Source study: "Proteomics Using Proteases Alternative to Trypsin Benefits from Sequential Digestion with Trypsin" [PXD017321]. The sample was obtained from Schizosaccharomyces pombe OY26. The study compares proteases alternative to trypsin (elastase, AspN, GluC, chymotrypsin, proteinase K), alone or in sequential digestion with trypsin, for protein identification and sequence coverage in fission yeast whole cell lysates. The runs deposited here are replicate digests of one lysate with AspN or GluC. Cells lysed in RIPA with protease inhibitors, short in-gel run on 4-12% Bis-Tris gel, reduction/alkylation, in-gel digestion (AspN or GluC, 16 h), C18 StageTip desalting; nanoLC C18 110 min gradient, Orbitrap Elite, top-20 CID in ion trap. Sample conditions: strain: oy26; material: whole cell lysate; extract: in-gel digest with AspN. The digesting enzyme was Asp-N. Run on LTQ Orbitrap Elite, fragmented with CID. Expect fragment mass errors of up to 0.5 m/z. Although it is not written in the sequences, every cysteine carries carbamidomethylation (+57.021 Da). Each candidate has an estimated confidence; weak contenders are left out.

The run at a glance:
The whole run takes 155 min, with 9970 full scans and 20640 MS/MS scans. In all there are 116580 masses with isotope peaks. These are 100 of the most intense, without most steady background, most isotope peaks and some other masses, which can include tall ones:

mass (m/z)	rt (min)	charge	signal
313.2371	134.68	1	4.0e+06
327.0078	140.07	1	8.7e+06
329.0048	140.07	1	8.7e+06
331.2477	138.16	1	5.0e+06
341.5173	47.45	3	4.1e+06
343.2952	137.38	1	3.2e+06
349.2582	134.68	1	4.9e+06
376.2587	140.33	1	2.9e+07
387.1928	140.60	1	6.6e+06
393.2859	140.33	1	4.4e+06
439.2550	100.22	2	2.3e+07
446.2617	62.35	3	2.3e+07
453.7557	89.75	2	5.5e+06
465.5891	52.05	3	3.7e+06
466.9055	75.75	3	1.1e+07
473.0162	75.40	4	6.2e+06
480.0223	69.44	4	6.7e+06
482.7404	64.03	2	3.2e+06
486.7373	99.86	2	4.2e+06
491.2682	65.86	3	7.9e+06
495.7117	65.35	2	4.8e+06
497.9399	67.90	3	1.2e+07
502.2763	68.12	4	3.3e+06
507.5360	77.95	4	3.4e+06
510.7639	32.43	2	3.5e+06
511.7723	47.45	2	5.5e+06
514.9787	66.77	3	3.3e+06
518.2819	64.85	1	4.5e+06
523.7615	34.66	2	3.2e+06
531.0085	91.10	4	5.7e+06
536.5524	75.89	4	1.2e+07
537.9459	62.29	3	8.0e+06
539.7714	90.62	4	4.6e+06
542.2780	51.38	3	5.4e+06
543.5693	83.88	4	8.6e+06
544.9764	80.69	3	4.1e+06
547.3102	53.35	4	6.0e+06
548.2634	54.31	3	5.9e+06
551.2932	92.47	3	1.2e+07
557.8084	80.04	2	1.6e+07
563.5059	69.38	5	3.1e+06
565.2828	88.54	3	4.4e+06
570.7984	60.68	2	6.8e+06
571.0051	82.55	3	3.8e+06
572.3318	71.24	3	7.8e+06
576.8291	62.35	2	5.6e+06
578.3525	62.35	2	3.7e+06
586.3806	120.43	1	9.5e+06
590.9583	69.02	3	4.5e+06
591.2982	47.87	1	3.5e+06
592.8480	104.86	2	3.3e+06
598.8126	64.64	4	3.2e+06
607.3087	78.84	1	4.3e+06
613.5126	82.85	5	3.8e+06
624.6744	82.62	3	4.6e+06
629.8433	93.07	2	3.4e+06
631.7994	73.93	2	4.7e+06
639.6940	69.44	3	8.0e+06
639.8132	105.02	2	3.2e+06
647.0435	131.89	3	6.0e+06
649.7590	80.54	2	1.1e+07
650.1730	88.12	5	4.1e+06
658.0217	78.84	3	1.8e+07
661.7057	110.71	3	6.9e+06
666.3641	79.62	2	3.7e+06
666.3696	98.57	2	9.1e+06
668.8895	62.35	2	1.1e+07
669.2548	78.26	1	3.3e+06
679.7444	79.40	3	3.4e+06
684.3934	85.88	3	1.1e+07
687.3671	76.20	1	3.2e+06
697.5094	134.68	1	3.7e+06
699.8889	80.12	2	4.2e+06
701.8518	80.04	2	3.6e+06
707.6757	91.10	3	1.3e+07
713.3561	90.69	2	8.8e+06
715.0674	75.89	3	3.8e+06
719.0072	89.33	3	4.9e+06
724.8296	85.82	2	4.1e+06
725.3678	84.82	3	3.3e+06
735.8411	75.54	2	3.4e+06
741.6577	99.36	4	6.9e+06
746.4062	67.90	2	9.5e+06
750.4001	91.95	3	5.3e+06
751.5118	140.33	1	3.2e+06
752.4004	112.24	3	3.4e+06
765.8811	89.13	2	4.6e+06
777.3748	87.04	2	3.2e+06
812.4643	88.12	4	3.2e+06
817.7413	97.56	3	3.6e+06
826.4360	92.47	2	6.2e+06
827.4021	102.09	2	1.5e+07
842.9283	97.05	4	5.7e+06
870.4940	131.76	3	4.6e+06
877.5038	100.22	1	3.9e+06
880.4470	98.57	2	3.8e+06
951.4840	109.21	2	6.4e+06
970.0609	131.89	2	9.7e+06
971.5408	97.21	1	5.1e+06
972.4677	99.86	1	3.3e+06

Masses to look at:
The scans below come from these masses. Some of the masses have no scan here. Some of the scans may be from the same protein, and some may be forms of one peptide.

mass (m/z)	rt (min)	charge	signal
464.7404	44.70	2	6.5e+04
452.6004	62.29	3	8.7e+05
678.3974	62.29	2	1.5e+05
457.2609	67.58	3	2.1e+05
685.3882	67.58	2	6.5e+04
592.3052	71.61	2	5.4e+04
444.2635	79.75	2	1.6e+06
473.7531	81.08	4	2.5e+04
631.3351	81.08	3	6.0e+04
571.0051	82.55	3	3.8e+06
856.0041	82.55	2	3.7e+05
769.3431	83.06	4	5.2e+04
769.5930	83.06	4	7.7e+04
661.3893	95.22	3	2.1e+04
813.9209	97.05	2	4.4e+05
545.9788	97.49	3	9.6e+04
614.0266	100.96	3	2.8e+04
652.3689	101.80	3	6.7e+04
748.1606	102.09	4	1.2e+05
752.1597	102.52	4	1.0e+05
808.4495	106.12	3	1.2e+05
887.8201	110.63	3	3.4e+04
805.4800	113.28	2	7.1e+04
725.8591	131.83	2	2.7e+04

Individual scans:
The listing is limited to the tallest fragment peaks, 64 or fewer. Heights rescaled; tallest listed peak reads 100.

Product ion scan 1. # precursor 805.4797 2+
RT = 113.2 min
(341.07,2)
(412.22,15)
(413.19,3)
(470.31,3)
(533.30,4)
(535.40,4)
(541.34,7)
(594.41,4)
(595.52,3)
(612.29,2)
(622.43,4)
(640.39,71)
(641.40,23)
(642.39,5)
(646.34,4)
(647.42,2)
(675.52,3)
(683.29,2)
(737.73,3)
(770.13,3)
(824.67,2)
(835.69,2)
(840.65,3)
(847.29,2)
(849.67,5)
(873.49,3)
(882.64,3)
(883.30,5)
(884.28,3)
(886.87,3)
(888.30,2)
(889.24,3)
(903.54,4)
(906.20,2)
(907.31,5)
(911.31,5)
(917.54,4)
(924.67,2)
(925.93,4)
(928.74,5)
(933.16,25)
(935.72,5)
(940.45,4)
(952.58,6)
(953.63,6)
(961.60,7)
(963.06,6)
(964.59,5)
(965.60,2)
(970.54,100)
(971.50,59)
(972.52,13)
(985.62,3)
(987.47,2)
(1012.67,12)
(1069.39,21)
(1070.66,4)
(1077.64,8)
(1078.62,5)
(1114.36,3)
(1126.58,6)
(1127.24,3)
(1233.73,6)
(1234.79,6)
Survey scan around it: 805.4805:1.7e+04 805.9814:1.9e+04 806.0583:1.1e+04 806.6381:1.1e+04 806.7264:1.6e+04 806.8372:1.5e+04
Top candidate: DLKIAVPGGLIGVGTTV - 90%
Peak identities: 470.31 [b4], 533.30 [y6], 541.34 [b5], 612.29 [a6], 622.43 [b6-H2O], 640.39 [b6], 641.40 [b6 isotope], 646.34 [y7], 873.49 [y10], 952.58 [y11-H2O], 964.59 [b10], 965.60 [b10 isotope], 970.54 [y11], 971.50 [y11 isotope], 1077.64 [b11], 1078.62 [b11 isotope], 1233.73 [b13], 1234.79 [b13 isotope]

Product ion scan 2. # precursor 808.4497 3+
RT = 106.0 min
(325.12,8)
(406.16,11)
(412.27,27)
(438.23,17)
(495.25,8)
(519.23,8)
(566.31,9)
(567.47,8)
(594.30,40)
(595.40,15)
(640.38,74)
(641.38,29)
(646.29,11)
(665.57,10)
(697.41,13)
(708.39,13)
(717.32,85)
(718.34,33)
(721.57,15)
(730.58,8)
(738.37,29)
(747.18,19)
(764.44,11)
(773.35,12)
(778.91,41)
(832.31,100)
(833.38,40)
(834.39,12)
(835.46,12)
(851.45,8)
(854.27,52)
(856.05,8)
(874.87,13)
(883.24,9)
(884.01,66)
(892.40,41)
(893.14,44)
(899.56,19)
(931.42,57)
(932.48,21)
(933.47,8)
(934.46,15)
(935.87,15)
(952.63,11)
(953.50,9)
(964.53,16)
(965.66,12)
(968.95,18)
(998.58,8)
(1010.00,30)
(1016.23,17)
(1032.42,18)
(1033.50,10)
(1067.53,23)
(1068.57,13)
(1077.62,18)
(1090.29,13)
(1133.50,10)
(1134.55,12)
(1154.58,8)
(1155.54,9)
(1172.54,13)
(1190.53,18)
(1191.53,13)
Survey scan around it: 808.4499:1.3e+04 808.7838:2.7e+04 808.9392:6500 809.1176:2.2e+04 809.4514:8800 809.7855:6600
Against scan 1, this peptide measures about 813.38 Da heavier. The peaks in common include that scan's b6, b10 and b11.
Top candidate: DLKIAVPGGLIGVGTTVDPTLCRA - 99%
Peak identities: 406.16 [y3], 519.23 [y4], 640.38 [b6], 641.38 [b6 isotope], 717.32 [y6], 718.34 [y6 isotope], 730.58 [y14++], 747.18 [b16++], 778.91 [b23+++], 832.31 [y7], 833.38 [y7 isotope], 851.45 [b9], 854.27 [b18++], 892.40 [y18++], 931.42 [y8], 932.48 [y8 isotope], 964.53 [b10], 965.66 [b10 isotope], 1010.00 [b21++], 1032.42 [y9], 1033.50 [y9 isotope], 1077.62 [b11], 1133.50 [y10], 1134.55 [b12], 1154.58 [y23++], 1172.54 [y11-H2O], 1190.53 [y11], 1191.53 [y11 isotope]

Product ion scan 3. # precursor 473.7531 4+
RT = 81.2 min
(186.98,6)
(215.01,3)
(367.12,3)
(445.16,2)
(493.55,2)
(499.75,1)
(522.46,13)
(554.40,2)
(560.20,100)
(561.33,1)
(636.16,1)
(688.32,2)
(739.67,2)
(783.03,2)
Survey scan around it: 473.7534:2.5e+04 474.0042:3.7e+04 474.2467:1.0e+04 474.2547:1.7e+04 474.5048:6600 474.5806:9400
Top candidate: DVISVEKTGEHFRLVY - 90%
Peak identities: 186.98 [a2], 215.01 [b2], 522.46 [y13+++], 560.20 [y14+++]

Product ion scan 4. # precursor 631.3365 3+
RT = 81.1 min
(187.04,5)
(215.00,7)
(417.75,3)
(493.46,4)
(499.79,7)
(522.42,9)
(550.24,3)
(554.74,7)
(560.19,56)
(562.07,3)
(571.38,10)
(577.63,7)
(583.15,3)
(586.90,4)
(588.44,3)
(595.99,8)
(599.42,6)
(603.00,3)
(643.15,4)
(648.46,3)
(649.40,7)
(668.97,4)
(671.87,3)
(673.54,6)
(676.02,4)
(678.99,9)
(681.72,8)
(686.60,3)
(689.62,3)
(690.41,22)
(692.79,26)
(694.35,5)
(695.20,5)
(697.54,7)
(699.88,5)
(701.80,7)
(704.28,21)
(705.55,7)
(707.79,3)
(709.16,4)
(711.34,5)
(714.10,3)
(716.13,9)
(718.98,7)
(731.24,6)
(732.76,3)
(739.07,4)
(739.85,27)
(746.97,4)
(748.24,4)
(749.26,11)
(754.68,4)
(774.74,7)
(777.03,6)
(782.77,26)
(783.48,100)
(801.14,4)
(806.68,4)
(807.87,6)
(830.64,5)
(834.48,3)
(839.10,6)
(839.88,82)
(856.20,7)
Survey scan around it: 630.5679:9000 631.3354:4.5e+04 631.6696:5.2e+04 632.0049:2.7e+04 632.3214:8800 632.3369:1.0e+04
The same neutral mass as scan 3, in a different charge state and at about the same time. Recurring here: scan 3's b2, y13+++ and y14+++.
Top candidate: DVISVEKTGEHFRLVY - 90%
Peak identities: 215.00 [b2], 522.42 [y13+++], 550.24 [y4], 560.19 [y14+++], 571.38 [b15+++], 697.54 [y5], 739.85 [y12++], 782.77 [y13++], 834.48 [y6], 839.88 [y14++]

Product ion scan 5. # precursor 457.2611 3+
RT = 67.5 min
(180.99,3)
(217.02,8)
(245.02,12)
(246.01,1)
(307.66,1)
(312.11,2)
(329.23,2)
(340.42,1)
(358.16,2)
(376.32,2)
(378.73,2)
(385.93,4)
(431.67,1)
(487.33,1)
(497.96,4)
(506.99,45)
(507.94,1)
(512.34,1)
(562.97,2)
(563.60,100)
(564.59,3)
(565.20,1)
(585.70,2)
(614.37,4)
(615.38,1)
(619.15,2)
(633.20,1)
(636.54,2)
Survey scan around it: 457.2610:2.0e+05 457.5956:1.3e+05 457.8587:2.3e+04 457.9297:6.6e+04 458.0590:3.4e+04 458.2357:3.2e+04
Top candidate: DEIEIRPGIVTK - 99%
Peak identities: 217.02 [a2], 245.02 [b2], 329.23 [y3-H2O], 358.16 [b3], 378.73 [b6++], 385.93 [y7++], 497.96 [y9-H2O++], 506.99 [y9++], 563.60 [y10++], 614.37 [y6], 615.38 [y6 isotope]

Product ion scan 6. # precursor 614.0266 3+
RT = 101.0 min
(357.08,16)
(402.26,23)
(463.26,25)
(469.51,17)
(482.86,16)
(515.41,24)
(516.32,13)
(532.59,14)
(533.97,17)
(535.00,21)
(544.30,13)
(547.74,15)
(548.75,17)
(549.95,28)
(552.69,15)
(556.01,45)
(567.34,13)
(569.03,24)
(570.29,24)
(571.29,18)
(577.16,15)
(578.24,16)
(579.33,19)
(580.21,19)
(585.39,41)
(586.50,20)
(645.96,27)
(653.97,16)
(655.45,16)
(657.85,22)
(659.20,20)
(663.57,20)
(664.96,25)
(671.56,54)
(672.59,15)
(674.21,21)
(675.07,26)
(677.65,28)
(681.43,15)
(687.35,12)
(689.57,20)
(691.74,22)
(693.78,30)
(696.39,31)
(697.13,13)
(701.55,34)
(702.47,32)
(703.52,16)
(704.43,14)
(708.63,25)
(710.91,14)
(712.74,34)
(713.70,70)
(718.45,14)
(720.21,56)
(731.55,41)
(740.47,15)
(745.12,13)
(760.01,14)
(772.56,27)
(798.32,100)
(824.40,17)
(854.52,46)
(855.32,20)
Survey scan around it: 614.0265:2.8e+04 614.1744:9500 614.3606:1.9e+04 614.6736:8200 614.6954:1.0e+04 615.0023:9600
Top candidate: DLKGGVAGGSILTGVLRLN - 99%
Peak identities: 402.26 [y3], 515.41 [y4], 585.39 [b13++], 663.57 [b15++], 671.56 [y6], 672.59 [y6 isotope], 681.43 [b8-NH3], 720.21 [b16++], 772.56 [y7], 798.32 [b17++], 854.52 [b18++]

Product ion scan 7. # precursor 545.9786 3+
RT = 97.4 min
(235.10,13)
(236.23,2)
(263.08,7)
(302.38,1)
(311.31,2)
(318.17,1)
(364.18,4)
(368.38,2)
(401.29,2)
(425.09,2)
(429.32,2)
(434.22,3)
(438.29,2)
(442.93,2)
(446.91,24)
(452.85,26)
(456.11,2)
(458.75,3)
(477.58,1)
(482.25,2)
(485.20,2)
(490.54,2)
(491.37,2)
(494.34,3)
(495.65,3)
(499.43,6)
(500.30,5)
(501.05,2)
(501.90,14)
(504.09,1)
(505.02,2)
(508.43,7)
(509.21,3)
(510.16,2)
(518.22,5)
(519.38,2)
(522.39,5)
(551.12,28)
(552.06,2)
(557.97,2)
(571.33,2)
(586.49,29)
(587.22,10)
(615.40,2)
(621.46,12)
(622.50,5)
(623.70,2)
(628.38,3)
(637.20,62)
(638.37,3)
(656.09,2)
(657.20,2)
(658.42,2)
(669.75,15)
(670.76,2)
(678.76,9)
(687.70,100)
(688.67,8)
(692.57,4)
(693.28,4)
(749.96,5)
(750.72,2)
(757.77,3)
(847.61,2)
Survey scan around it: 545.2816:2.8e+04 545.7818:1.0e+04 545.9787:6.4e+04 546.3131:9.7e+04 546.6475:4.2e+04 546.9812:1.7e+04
Top candidate: DFTTAPRLIVIRSF - 99%
Peak identities: 235.10 [a2 or y2-H2O], 263.08 [b2], 364.18 [b3], 452.85 [y12-H2O+++], 501.90 [y13-H2O+++ or y8++], 518.22 [b5-H2O], 519.38 [b5-H2O isotope], 522.39 [y4], 551.12 [y9++], 557.97 [b10++], 586.49 [y10++], 615.40 [b6-H2O], 621.46 [y5], 622.50 [y5 isotope], 637.20 [y11++], 678.76 [y12-H2O++], 687.70 [y12++], 692.57 [b12++]

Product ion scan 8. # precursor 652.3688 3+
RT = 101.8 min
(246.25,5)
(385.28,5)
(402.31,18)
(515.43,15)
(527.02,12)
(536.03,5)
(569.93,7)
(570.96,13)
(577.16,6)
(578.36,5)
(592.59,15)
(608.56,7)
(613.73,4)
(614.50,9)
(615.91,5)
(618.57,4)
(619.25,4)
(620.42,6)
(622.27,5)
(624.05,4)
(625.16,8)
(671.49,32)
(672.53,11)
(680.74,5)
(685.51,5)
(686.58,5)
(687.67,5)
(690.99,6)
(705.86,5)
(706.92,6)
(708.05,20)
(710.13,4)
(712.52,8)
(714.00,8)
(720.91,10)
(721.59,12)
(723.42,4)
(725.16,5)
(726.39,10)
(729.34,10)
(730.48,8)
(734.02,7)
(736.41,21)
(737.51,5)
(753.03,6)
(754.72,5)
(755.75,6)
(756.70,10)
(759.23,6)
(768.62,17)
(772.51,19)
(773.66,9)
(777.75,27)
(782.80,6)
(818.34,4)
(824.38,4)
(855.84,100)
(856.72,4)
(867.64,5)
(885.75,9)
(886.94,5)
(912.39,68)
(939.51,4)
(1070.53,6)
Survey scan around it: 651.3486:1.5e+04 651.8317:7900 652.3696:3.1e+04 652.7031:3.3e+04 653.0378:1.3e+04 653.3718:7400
Compared with scan 6, the neutral mass is about 115.03 Da heavier. Recurring here: scan 6's y3, y4, y6 and y7. Moved by the same mass, divided by the ion's charge: scan 6's b15++ to 720.91 (b16++ here), b16++ to 777.75 (b17++ here), b17++ to 855.84 (b18++ here), b18++ to 912.39 (b19++ here).
Top candidate: DDLKGGVAGGSILTGVLRLN - 99%
Peak identities: 246.25 [y2], 385.28 [y3-NH3], 402.31 [y3], 515.43 [y4], 527.02 [b12-H2O++], 536.03 [b12++], 570.96 [b18+++], 592.59 [b13++], 614.50 [y5], 671.49 [y6], 672.53 [y6 isotope], 714.00 [y15++], 720.91 [b16++], 768.62 [b17-H2O++], 772.51 [y7], 773.66 [y7 isotope], 777.75 [b17++], 855.84 [b18++], 867.64 [y8-H2O], 885.75 [y8], 886.94 [y8 isotope], 912.39 [b19++], 939.51 [b11-H2O]

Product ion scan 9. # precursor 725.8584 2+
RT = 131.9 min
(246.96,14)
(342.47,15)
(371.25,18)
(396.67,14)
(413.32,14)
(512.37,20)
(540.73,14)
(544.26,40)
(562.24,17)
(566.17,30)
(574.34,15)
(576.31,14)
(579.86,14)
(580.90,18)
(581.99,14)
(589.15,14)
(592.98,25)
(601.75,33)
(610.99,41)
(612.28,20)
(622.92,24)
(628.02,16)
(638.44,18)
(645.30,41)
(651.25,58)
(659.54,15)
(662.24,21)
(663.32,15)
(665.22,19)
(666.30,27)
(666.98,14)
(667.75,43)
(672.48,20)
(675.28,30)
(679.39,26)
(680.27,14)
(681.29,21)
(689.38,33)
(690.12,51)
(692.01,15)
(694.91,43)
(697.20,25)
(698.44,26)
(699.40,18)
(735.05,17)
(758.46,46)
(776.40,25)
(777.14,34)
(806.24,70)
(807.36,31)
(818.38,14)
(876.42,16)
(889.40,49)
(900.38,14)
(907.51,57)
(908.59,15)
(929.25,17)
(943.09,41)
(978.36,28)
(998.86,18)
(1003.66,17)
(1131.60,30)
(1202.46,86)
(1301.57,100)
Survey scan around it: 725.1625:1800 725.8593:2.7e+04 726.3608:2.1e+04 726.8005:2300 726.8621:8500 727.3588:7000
Top candidate: DILMATMLNGAAVM - 99%
Peak identities: 544.26 [b5], 562.24 [y6], 645.30 [b6], 675.28 [y7], 776.40 [b7], 806.24 [y8], 807.36 [y8 isotope], 889.40 [b8], 907.51 [y9], 908.59 [y9 isotope], 978.36 [y10], 1131.60 [b11], 1202.46 [b12], 1301.57 [b13]

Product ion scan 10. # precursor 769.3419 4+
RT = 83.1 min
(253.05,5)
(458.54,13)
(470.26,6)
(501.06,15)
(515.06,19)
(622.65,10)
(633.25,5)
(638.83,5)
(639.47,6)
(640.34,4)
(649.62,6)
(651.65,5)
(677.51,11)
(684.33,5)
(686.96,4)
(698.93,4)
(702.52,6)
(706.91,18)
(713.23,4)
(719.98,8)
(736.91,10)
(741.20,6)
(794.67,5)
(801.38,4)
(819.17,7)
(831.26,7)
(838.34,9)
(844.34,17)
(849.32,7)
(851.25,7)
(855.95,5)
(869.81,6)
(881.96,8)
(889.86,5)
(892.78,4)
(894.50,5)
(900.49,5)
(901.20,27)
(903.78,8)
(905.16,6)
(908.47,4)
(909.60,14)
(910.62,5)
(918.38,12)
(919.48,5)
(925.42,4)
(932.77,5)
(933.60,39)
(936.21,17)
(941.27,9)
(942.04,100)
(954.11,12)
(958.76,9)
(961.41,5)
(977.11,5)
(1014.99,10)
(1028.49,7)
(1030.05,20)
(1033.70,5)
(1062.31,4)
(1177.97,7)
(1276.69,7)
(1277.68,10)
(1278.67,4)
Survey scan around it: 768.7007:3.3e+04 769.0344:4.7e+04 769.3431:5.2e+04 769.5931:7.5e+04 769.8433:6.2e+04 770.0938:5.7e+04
Top candidate: DHPPCEICNSPMNLVRHVSFVDCPGH - 90%
Peak identities: 253.05 [b2], 470.26 [y4], 622.65 [y16+++], 684.33 [y6], 719.98 [b12++ or b18+++], 819.17 [y14++], 849.32 [b7], 918.38 [y8], 919.48 [y8 isotope], 1033.70 [y18++]

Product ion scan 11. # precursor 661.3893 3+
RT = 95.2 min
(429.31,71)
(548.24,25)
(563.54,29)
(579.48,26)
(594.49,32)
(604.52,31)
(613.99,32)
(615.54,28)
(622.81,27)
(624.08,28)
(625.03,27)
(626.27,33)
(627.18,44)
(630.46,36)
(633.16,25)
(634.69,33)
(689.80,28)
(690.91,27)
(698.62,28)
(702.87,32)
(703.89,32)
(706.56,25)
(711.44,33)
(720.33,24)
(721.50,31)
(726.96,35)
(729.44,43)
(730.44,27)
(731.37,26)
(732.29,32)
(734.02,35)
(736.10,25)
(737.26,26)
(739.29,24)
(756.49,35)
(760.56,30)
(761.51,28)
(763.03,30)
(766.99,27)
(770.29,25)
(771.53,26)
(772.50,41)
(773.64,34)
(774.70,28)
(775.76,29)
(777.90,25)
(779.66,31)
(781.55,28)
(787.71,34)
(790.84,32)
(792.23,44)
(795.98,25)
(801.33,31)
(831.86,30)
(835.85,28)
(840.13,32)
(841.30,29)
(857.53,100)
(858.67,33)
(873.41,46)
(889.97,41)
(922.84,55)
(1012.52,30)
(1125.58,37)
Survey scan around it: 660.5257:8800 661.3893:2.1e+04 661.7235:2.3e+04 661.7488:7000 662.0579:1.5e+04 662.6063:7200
Top candidate: ASLELLEGKALPGVVALSSK - 99%
Peak identities: 563.54 [b11++], 604.52 [y6], 613.99 [y13++], 627.18 [b6], 689.80 [b14++], 756.49 [b7], 760.56 [y8], 831.86 [b17++], 857.53 [y9], 858.67 [y9 isotope], 1012.52 [b10], 1125.58 [b11]

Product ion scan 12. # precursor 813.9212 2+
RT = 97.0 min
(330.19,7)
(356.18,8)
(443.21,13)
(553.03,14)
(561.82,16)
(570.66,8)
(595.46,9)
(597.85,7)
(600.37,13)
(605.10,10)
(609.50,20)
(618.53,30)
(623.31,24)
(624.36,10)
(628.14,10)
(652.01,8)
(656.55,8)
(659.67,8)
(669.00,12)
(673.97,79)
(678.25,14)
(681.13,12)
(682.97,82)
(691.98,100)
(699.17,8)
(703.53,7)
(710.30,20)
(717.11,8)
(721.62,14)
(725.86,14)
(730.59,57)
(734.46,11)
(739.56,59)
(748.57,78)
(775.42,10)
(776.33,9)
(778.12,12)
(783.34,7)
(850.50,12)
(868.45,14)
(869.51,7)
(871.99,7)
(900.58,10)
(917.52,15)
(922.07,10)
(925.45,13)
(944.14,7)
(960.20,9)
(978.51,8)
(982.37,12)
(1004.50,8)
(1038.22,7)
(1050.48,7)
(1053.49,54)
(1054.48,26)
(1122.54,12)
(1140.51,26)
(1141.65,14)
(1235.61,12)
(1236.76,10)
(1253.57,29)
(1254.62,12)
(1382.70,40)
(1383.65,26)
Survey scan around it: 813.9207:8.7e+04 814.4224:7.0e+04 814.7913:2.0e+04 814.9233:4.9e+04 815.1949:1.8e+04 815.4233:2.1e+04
Top candidate: DALSHVSTGGGASLELL - 99%
Peak identities: 356.18 [y3-H2O], 623.31 [b6], 624.36 [b6 isotope], 682.97 [b15-H2O++], 691.98 [b15++], 710.30 [b7], 739.56 [b16-H2O++], 748.57 [b16++], 783.34 [a8], 850.50 [b9-H2O], 868.45 [b9], 869.51 [b9 isotope], 917.52 [y10], 925.45 [b10], 982.37 [b11], 1004.50 [y11], 1053.49 [b12], 1054.48 [b12 isotope], 1122.54 [b13-H2O], 1140.51 [b13], 1141.65 [b13 isotope], 1235.61 [b14-H2O], 1236.76 [b14-H2O isotope], 1253.57 [b14], 1254.62 [b14 isotope], 1382.70 [b15], 1383.65 [b15 isotope]

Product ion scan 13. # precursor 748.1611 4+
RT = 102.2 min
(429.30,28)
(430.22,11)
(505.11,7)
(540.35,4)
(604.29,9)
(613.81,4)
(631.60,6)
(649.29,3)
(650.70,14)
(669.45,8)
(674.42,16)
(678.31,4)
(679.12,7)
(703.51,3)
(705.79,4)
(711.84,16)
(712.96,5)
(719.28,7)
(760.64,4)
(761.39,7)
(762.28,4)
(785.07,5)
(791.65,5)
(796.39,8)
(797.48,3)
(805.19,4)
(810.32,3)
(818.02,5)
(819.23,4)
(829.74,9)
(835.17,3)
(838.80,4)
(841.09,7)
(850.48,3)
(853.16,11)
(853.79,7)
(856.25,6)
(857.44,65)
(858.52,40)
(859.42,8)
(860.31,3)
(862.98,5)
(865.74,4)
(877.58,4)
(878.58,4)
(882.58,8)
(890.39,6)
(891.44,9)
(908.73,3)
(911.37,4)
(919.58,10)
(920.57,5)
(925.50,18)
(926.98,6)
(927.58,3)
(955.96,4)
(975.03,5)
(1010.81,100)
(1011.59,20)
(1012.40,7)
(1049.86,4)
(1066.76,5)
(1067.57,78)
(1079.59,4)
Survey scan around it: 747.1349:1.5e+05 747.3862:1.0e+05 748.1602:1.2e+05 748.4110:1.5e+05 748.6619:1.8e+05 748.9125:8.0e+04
Top candidate: [+26.0157]-DALSHVSTGGGASLELLEGKALPGVVALSSK - 60%
Peak identities: 429.30 [y9++], 604.29 [y6], 649.29 [b6], 650.70 [b20+++], 703.51 [y7], 711.84 [b22+++], 853.16 [b27+++], 857.44 [y9], 858.52 [y9 isotope], 919.58 [b29+++], 1010.81 [b21++], 1079.59 [b12]

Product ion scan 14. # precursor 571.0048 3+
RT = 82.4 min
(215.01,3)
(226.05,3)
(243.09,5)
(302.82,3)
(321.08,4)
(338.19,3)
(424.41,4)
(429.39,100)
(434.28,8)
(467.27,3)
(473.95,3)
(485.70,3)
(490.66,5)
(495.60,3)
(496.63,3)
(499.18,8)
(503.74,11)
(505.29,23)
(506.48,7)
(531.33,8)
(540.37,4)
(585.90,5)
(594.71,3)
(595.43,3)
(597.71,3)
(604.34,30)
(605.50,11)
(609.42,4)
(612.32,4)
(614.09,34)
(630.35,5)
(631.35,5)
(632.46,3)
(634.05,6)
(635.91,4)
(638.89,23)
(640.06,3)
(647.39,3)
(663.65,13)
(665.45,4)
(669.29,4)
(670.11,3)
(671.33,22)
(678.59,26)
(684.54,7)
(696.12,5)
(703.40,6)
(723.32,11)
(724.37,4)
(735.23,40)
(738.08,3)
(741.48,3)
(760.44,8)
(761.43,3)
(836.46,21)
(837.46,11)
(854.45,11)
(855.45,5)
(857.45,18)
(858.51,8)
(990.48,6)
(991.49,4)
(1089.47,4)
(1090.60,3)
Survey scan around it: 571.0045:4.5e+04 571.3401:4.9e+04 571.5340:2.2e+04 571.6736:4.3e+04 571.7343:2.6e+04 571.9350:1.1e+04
Relative to scan 11, this peptide measures about 271.15 Da lighter. Recurring here: that scan's y6, y8, y9 and y13++. Shifted by that mass: scan 11's b10 to 741.48 (b7 here), b11 to 854.45 (b8 here).
Top candidate: ELLEGKALPGVVALSSK - 99%
Peak identities: 243.09 [b2], 321.08 [y3], 338.19 [b3-H2O], 429.39 [y9++], 434.28 [y4], 485.70 [y10++], 505.29 [y5], 506.48 [y5 isotope], 604.34 [y6], 605.50 [y6 isotope], 614.09 [y13++], 678.59 [y14++], 703.40 [y7], 723.32 [b7-H2O], 735.23 [y15++], 741.48 [b7], 760.44 [y8], 761.43 [y8 isotope], 836.46 [b8-H2O], 837.46 [b8-H2O isotope], 854.45 [b8], 855.45 [b8 isotope], 857.45 [y9], 858.51 [y9 isotope]

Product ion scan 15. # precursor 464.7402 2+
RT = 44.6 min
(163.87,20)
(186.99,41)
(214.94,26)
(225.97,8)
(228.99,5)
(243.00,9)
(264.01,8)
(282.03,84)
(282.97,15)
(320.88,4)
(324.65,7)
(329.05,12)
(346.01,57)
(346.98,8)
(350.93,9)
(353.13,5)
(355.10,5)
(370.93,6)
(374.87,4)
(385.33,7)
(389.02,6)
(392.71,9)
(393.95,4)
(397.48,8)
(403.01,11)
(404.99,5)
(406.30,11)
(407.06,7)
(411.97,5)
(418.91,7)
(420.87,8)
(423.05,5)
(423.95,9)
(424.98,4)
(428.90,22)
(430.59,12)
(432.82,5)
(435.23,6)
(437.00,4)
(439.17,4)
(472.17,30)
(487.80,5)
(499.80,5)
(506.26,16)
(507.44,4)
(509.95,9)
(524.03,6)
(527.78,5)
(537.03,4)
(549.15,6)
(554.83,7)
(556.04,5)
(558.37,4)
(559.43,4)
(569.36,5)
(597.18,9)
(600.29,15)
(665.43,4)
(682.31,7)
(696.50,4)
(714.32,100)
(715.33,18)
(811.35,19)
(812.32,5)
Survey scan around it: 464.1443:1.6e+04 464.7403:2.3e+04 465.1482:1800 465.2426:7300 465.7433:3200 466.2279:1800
Top candidate: DVNKPGAEV - 99%
Peak identities: 186.99 [a2], 214.94 [b2], 329.05 [b3], 406.30 [b8++], 439.17 [b4-H2O], 472.17 [y5], 600.29 [y6], 682.31 [b7], 714.32 [y7], 715.33 [y7 isotope], 811.35 [b8], 812.32 [b8 isotope]

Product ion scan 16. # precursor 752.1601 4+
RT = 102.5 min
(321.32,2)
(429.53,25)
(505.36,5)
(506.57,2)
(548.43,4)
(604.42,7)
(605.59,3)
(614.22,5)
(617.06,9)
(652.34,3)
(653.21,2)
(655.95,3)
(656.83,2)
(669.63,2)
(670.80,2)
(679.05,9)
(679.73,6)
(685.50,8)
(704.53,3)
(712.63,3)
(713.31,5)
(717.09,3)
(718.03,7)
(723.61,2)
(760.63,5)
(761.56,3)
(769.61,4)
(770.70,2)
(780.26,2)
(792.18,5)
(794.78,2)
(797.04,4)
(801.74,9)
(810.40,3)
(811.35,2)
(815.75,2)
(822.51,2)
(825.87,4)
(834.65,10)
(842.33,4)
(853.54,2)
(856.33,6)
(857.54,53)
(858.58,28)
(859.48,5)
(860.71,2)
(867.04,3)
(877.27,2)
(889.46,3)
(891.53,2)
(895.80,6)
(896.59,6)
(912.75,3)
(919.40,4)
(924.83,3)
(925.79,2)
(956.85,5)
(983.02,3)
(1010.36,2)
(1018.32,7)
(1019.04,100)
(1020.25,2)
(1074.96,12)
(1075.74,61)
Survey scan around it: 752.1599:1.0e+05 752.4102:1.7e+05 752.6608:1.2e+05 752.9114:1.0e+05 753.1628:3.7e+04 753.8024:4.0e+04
Top candidate: not identified

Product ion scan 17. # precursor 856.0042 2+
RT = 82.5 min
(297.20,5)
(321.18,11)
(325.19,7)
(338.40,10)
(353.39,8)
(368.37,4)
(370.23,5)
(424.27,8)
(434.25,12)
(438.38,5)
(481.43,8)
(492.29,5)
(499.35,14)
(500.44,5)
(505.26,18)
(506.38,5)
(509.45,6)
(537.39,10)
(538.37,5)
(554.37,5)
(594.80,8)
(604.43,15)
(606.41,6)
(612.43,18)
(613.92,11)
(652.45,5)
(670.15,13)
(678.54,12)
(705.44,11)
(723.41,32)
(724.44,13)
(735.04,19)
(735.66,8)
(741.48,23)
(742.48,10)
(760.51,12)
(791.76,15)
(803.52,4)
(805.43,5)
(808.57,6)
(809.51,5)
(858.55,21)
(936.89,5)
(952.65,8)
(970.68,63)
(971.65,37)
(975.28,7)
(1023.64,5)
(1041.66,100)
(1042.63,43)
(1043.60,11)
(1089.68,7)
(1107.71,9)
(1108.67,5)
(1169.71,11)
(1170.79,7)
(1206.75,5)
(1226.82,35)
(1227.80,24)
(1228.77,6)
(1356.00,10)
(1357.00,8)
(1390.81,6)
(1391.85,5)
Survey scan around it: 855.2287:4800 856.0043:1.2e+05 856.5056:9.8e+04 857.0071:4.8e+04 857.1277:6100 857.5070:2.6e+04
Same neutral mass as scan 14, at another charge and at about the same time. The peaks in common include that scan's y3, y4, y5, y6, y8, y13++, y14++ and y15++.
Top candidate: ELLEGKALPGVVALSSK - 95%
Peak identities: 321.18 [y3], 434.25 [y4], 505.26 [y5], 506.38 [y5 isotope], 554.37 [b11++], 604.43 [y6], 613.92 [y13++], 652.45 [b6-H2O], 678.54 [y14++], 723.41 [b7-H2O], 735.04 [y15++], 741.48 [b7], 760.51 [y8], 791.76 [y16++], 952.65 [y10-H2O], 970.68 [y10], 971.65 [y10 isotope], 1023.64 [y11-H2O], 1041.66 [y11], 1042.63 [y11 isotope], 1089.68 [b11-H2O], 1107.71 [b11], 1108.67 [b11 isotope], 1169.71 [y12], 1170.79 [y12 isotope], 1206.75 [b12], 1226.82 [y13], 1227.80 [y13 isotope], 1356.00 [y14], 1357.00 [y14 isotope], 1390.81 [b14], 1391.85 [b14 isotope]

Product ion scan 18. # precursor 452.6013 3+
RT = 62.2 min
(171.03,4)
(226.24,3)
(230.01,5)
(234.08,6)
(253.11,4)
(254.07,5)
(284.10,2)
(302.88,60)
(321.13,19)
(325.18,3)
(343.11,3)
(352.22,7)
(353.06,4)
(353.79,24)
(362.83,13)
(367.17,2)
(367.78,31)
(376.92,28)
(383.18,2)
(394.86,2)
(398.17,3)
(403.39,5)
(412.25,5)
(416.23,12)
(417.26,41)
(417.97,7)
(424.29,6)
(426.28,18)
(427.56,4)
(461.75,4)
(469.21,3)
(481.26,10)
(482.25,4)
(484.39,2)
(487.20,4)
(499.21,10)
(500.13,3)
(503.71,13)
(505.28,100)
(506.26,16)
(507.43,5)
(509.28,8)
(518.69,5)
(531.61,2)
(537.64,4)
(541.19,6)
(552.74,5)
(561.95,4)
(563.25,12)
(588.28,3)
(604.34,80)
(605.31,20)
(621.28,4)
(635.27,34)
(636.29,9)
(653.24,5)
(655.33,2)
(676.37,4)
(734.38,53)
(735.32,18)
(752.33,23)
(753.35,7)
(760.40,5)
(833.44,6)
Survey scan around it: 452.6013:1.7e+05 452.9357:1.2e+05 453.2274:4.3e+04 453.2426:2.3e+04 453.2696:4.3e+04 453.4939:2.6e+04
Against scan 14, the neutral mass is about 355.21 Da lighter. Recurring here: that scan's y3, y5, y6 and y8. Shifted by that mass: scan 14's b8 to 499.21 (b5 here).
Top candidate: EGKALPGVVALSSK - 99%
Peak identities: 234.08 [y2], 302.88 [y6++], 321.13 [y3], 352.22 [y7++], 367.78 [b8-H2O++], 376.92 [b8++], 416.23 [y4-H2O], 417.26 [b9-H2O++ or y4-NH3], 426.28 [b9++], 461.75 [b10++], 481.26 [b5-H2O], 487.20 [y5-H2O], 499.21 [b5], 500.13 [b5 isotope], 505.28 [y5], 506.26 [y5 isotope], 509.28 [b11-H2O++], 561.95 [b12++], 604.34 [y6], 635.27 [b7-H2O], 636.29 [b7-H2O isotope], 653.24 [b7], 734.38 [b8-H2O], 735.32 [b8-H2O isotope], 752.33 [b8], 753.35 [b8 isotope], 760.40 [y8], 833.44 [b9-H2O]

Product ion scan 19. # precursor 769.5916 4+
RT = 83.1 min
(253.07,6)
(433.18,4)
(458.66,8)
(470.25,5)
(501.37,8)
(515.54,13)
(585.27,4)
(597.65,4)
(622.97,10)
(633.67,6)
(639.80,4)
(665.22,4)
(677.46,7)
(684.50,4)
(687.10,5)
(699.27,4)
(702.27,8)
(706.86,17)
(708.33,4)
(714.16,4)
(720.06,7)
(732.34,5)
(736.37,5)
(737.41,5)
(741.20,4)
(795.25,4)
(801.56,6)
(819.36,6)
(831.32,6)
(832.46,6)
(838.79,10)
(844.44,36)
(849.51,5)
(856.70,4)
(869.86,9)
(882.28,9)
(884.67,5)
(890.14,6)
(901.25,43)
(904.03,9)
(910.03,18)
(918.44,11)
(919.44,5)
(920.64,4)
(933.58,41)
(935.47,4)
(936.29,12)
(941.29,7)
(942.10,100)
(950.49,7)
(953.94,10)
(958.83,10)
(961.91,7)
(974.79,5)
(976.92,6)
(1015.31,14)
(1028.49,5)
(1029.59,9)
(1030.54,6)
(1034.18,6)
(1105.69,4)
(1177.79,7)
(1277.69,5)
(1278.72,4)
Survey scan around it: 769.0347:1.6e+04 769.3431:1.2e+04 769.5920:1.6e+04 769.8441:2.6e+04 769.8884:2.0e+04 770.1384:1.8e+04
Against scan 10, the neutral mass is about 1.00 Da heavier. Shared peaks include scan 10's b2, b7, y4, y8, y14++, y16+++ and y18++.
Top candidate: DHPPCEICNSPMN[+0.9840]LVRHVSFVDCPGH - 70%; or DHPPCEICNSPMNLVR[+0.9840]HVSFVDCPGH - 10%
Peak identities (top candidate): 253.07 [b2], 470.25 [y4], 585.27 [y5], 622.97 [y16+++], 736.37 [b6], 819.36 [y14++], 849.51 [b7], 869.86 [b22+++], 901.25 [y8-NH3], 918.44 [y8], 919.44 [y8 isotope], 933.58 [y16++], 942.10 [y24+++], 976.92 [y17++], 1034.18 [y18++]

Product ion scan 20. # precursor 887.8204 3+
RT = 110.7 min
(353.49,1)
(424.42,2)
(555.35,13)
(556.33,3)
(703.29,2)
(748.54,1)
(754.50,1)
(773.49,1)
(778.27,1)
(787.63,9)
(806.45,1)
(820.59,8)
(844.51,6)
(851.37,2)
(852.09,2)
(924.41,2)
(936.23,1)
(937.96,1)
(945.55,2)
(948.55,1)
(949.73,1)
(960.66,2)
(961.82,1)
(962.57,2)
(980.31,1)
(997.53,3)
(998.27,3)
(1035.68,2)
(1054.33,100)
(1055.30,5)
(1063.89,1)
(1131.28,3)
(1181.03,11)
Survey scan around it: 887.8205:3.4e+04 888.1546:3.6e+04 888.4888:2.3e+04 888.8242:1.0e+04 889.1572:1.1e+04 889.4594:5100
Top candidate: DALSHVSTGGGASLELLEGKALPGVVAL - 90%
Peak identities: 555.35 [y6], 556.33 [y6 isotope], 703.29 [b22+++], 787.63 [b25+++], 820.59 [b26+++], 924.41 [y10], 997.53 [b21++], 1054.33 [b22++], 1131.28 [b24++], 1181.03 [b25++]

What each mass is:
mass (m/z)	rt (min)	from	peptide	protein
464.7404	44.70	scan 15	DVNKPGAEV	tif213
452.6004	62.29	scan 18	EGKALPGVVALSSK	pgk1
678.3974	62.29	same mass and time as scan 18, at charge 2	EGKALPGVVALSSK	pgk1
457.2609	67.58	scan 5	DEIEIRPGIVTK	tif213
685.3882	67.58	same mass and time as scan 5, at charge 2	DEIEIRPGIVTK	tif213
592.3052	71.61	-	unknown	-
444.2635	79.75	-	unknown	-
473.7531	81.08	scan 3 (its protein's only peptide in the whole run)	DVISVEKTGEHFRLVY	rps401 (or a close relative) (rests on one peptide)
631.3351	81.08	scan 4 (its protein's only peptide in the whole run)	DVISVEKTGEHFRLVY	rps401 (or a close relative) (rests on one peptide)
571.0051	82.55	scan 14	ELLEGKALPGVVALSSK	pgk1
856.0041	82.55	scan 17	ELLEGKALPGVVALSSK	pgk1
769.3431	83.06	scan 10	DHPPCEICNSPMNLVRHVSFVDCPGH	tif213
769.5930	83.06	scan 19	DHPPCEICNSPMN[+0.9840]LVRHVSFVDCPGH (uncertain)	tif213, if the peptide is right
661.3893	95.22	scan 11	ASLELLEGKALPGVVALSSK	pgk1
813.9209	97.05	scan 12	DALSHVSTGGGASLELL	pgk1
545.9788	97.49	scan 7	DFTTAPRLIVIRSF	tif213
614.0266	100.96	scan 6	DLKGGVAGGSILTGVLRLN	tif213
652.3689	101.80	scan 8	DDLKGGVAGGSILTGVLRLN	tif213
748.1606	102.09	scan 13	[+26.0157]-DALSHVSTGGGASLELLEGKALPGVVALSSK (uncertain)	pgk1, if the peptide is right
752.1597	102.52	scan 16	unknown	-
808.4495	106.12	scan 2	DLKIAVPGGLIGVGTTVDPTLCRA	tif213
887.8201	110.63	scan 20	DALSHVSTGGGASLELLEGKALPGVVAL	pgk1
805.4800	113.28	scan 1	DLKIAVPGGLIGVGTTV	tif213
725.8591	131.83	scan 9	DILMATMLNGAAVM	tif213

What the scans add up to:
- Scans 1, 2, 5, 6, 7, 8, 9, 10 and 15: 9 peptides of Eukaryotic translation initiation factor 2 subunit gamma (tif213, Q09130). These scans cover residues 93-132, 229-283 and 307-330 of its 446 residues. Scan 19 may belong here too.
- Scans 11, 12, 14, 17, 18 and 20: 5 peptides of Phosphoglycerate kinase (pgk1, O60101). These scans cover residues 384-414 of its 414 residues. Scan 13 may belong here too.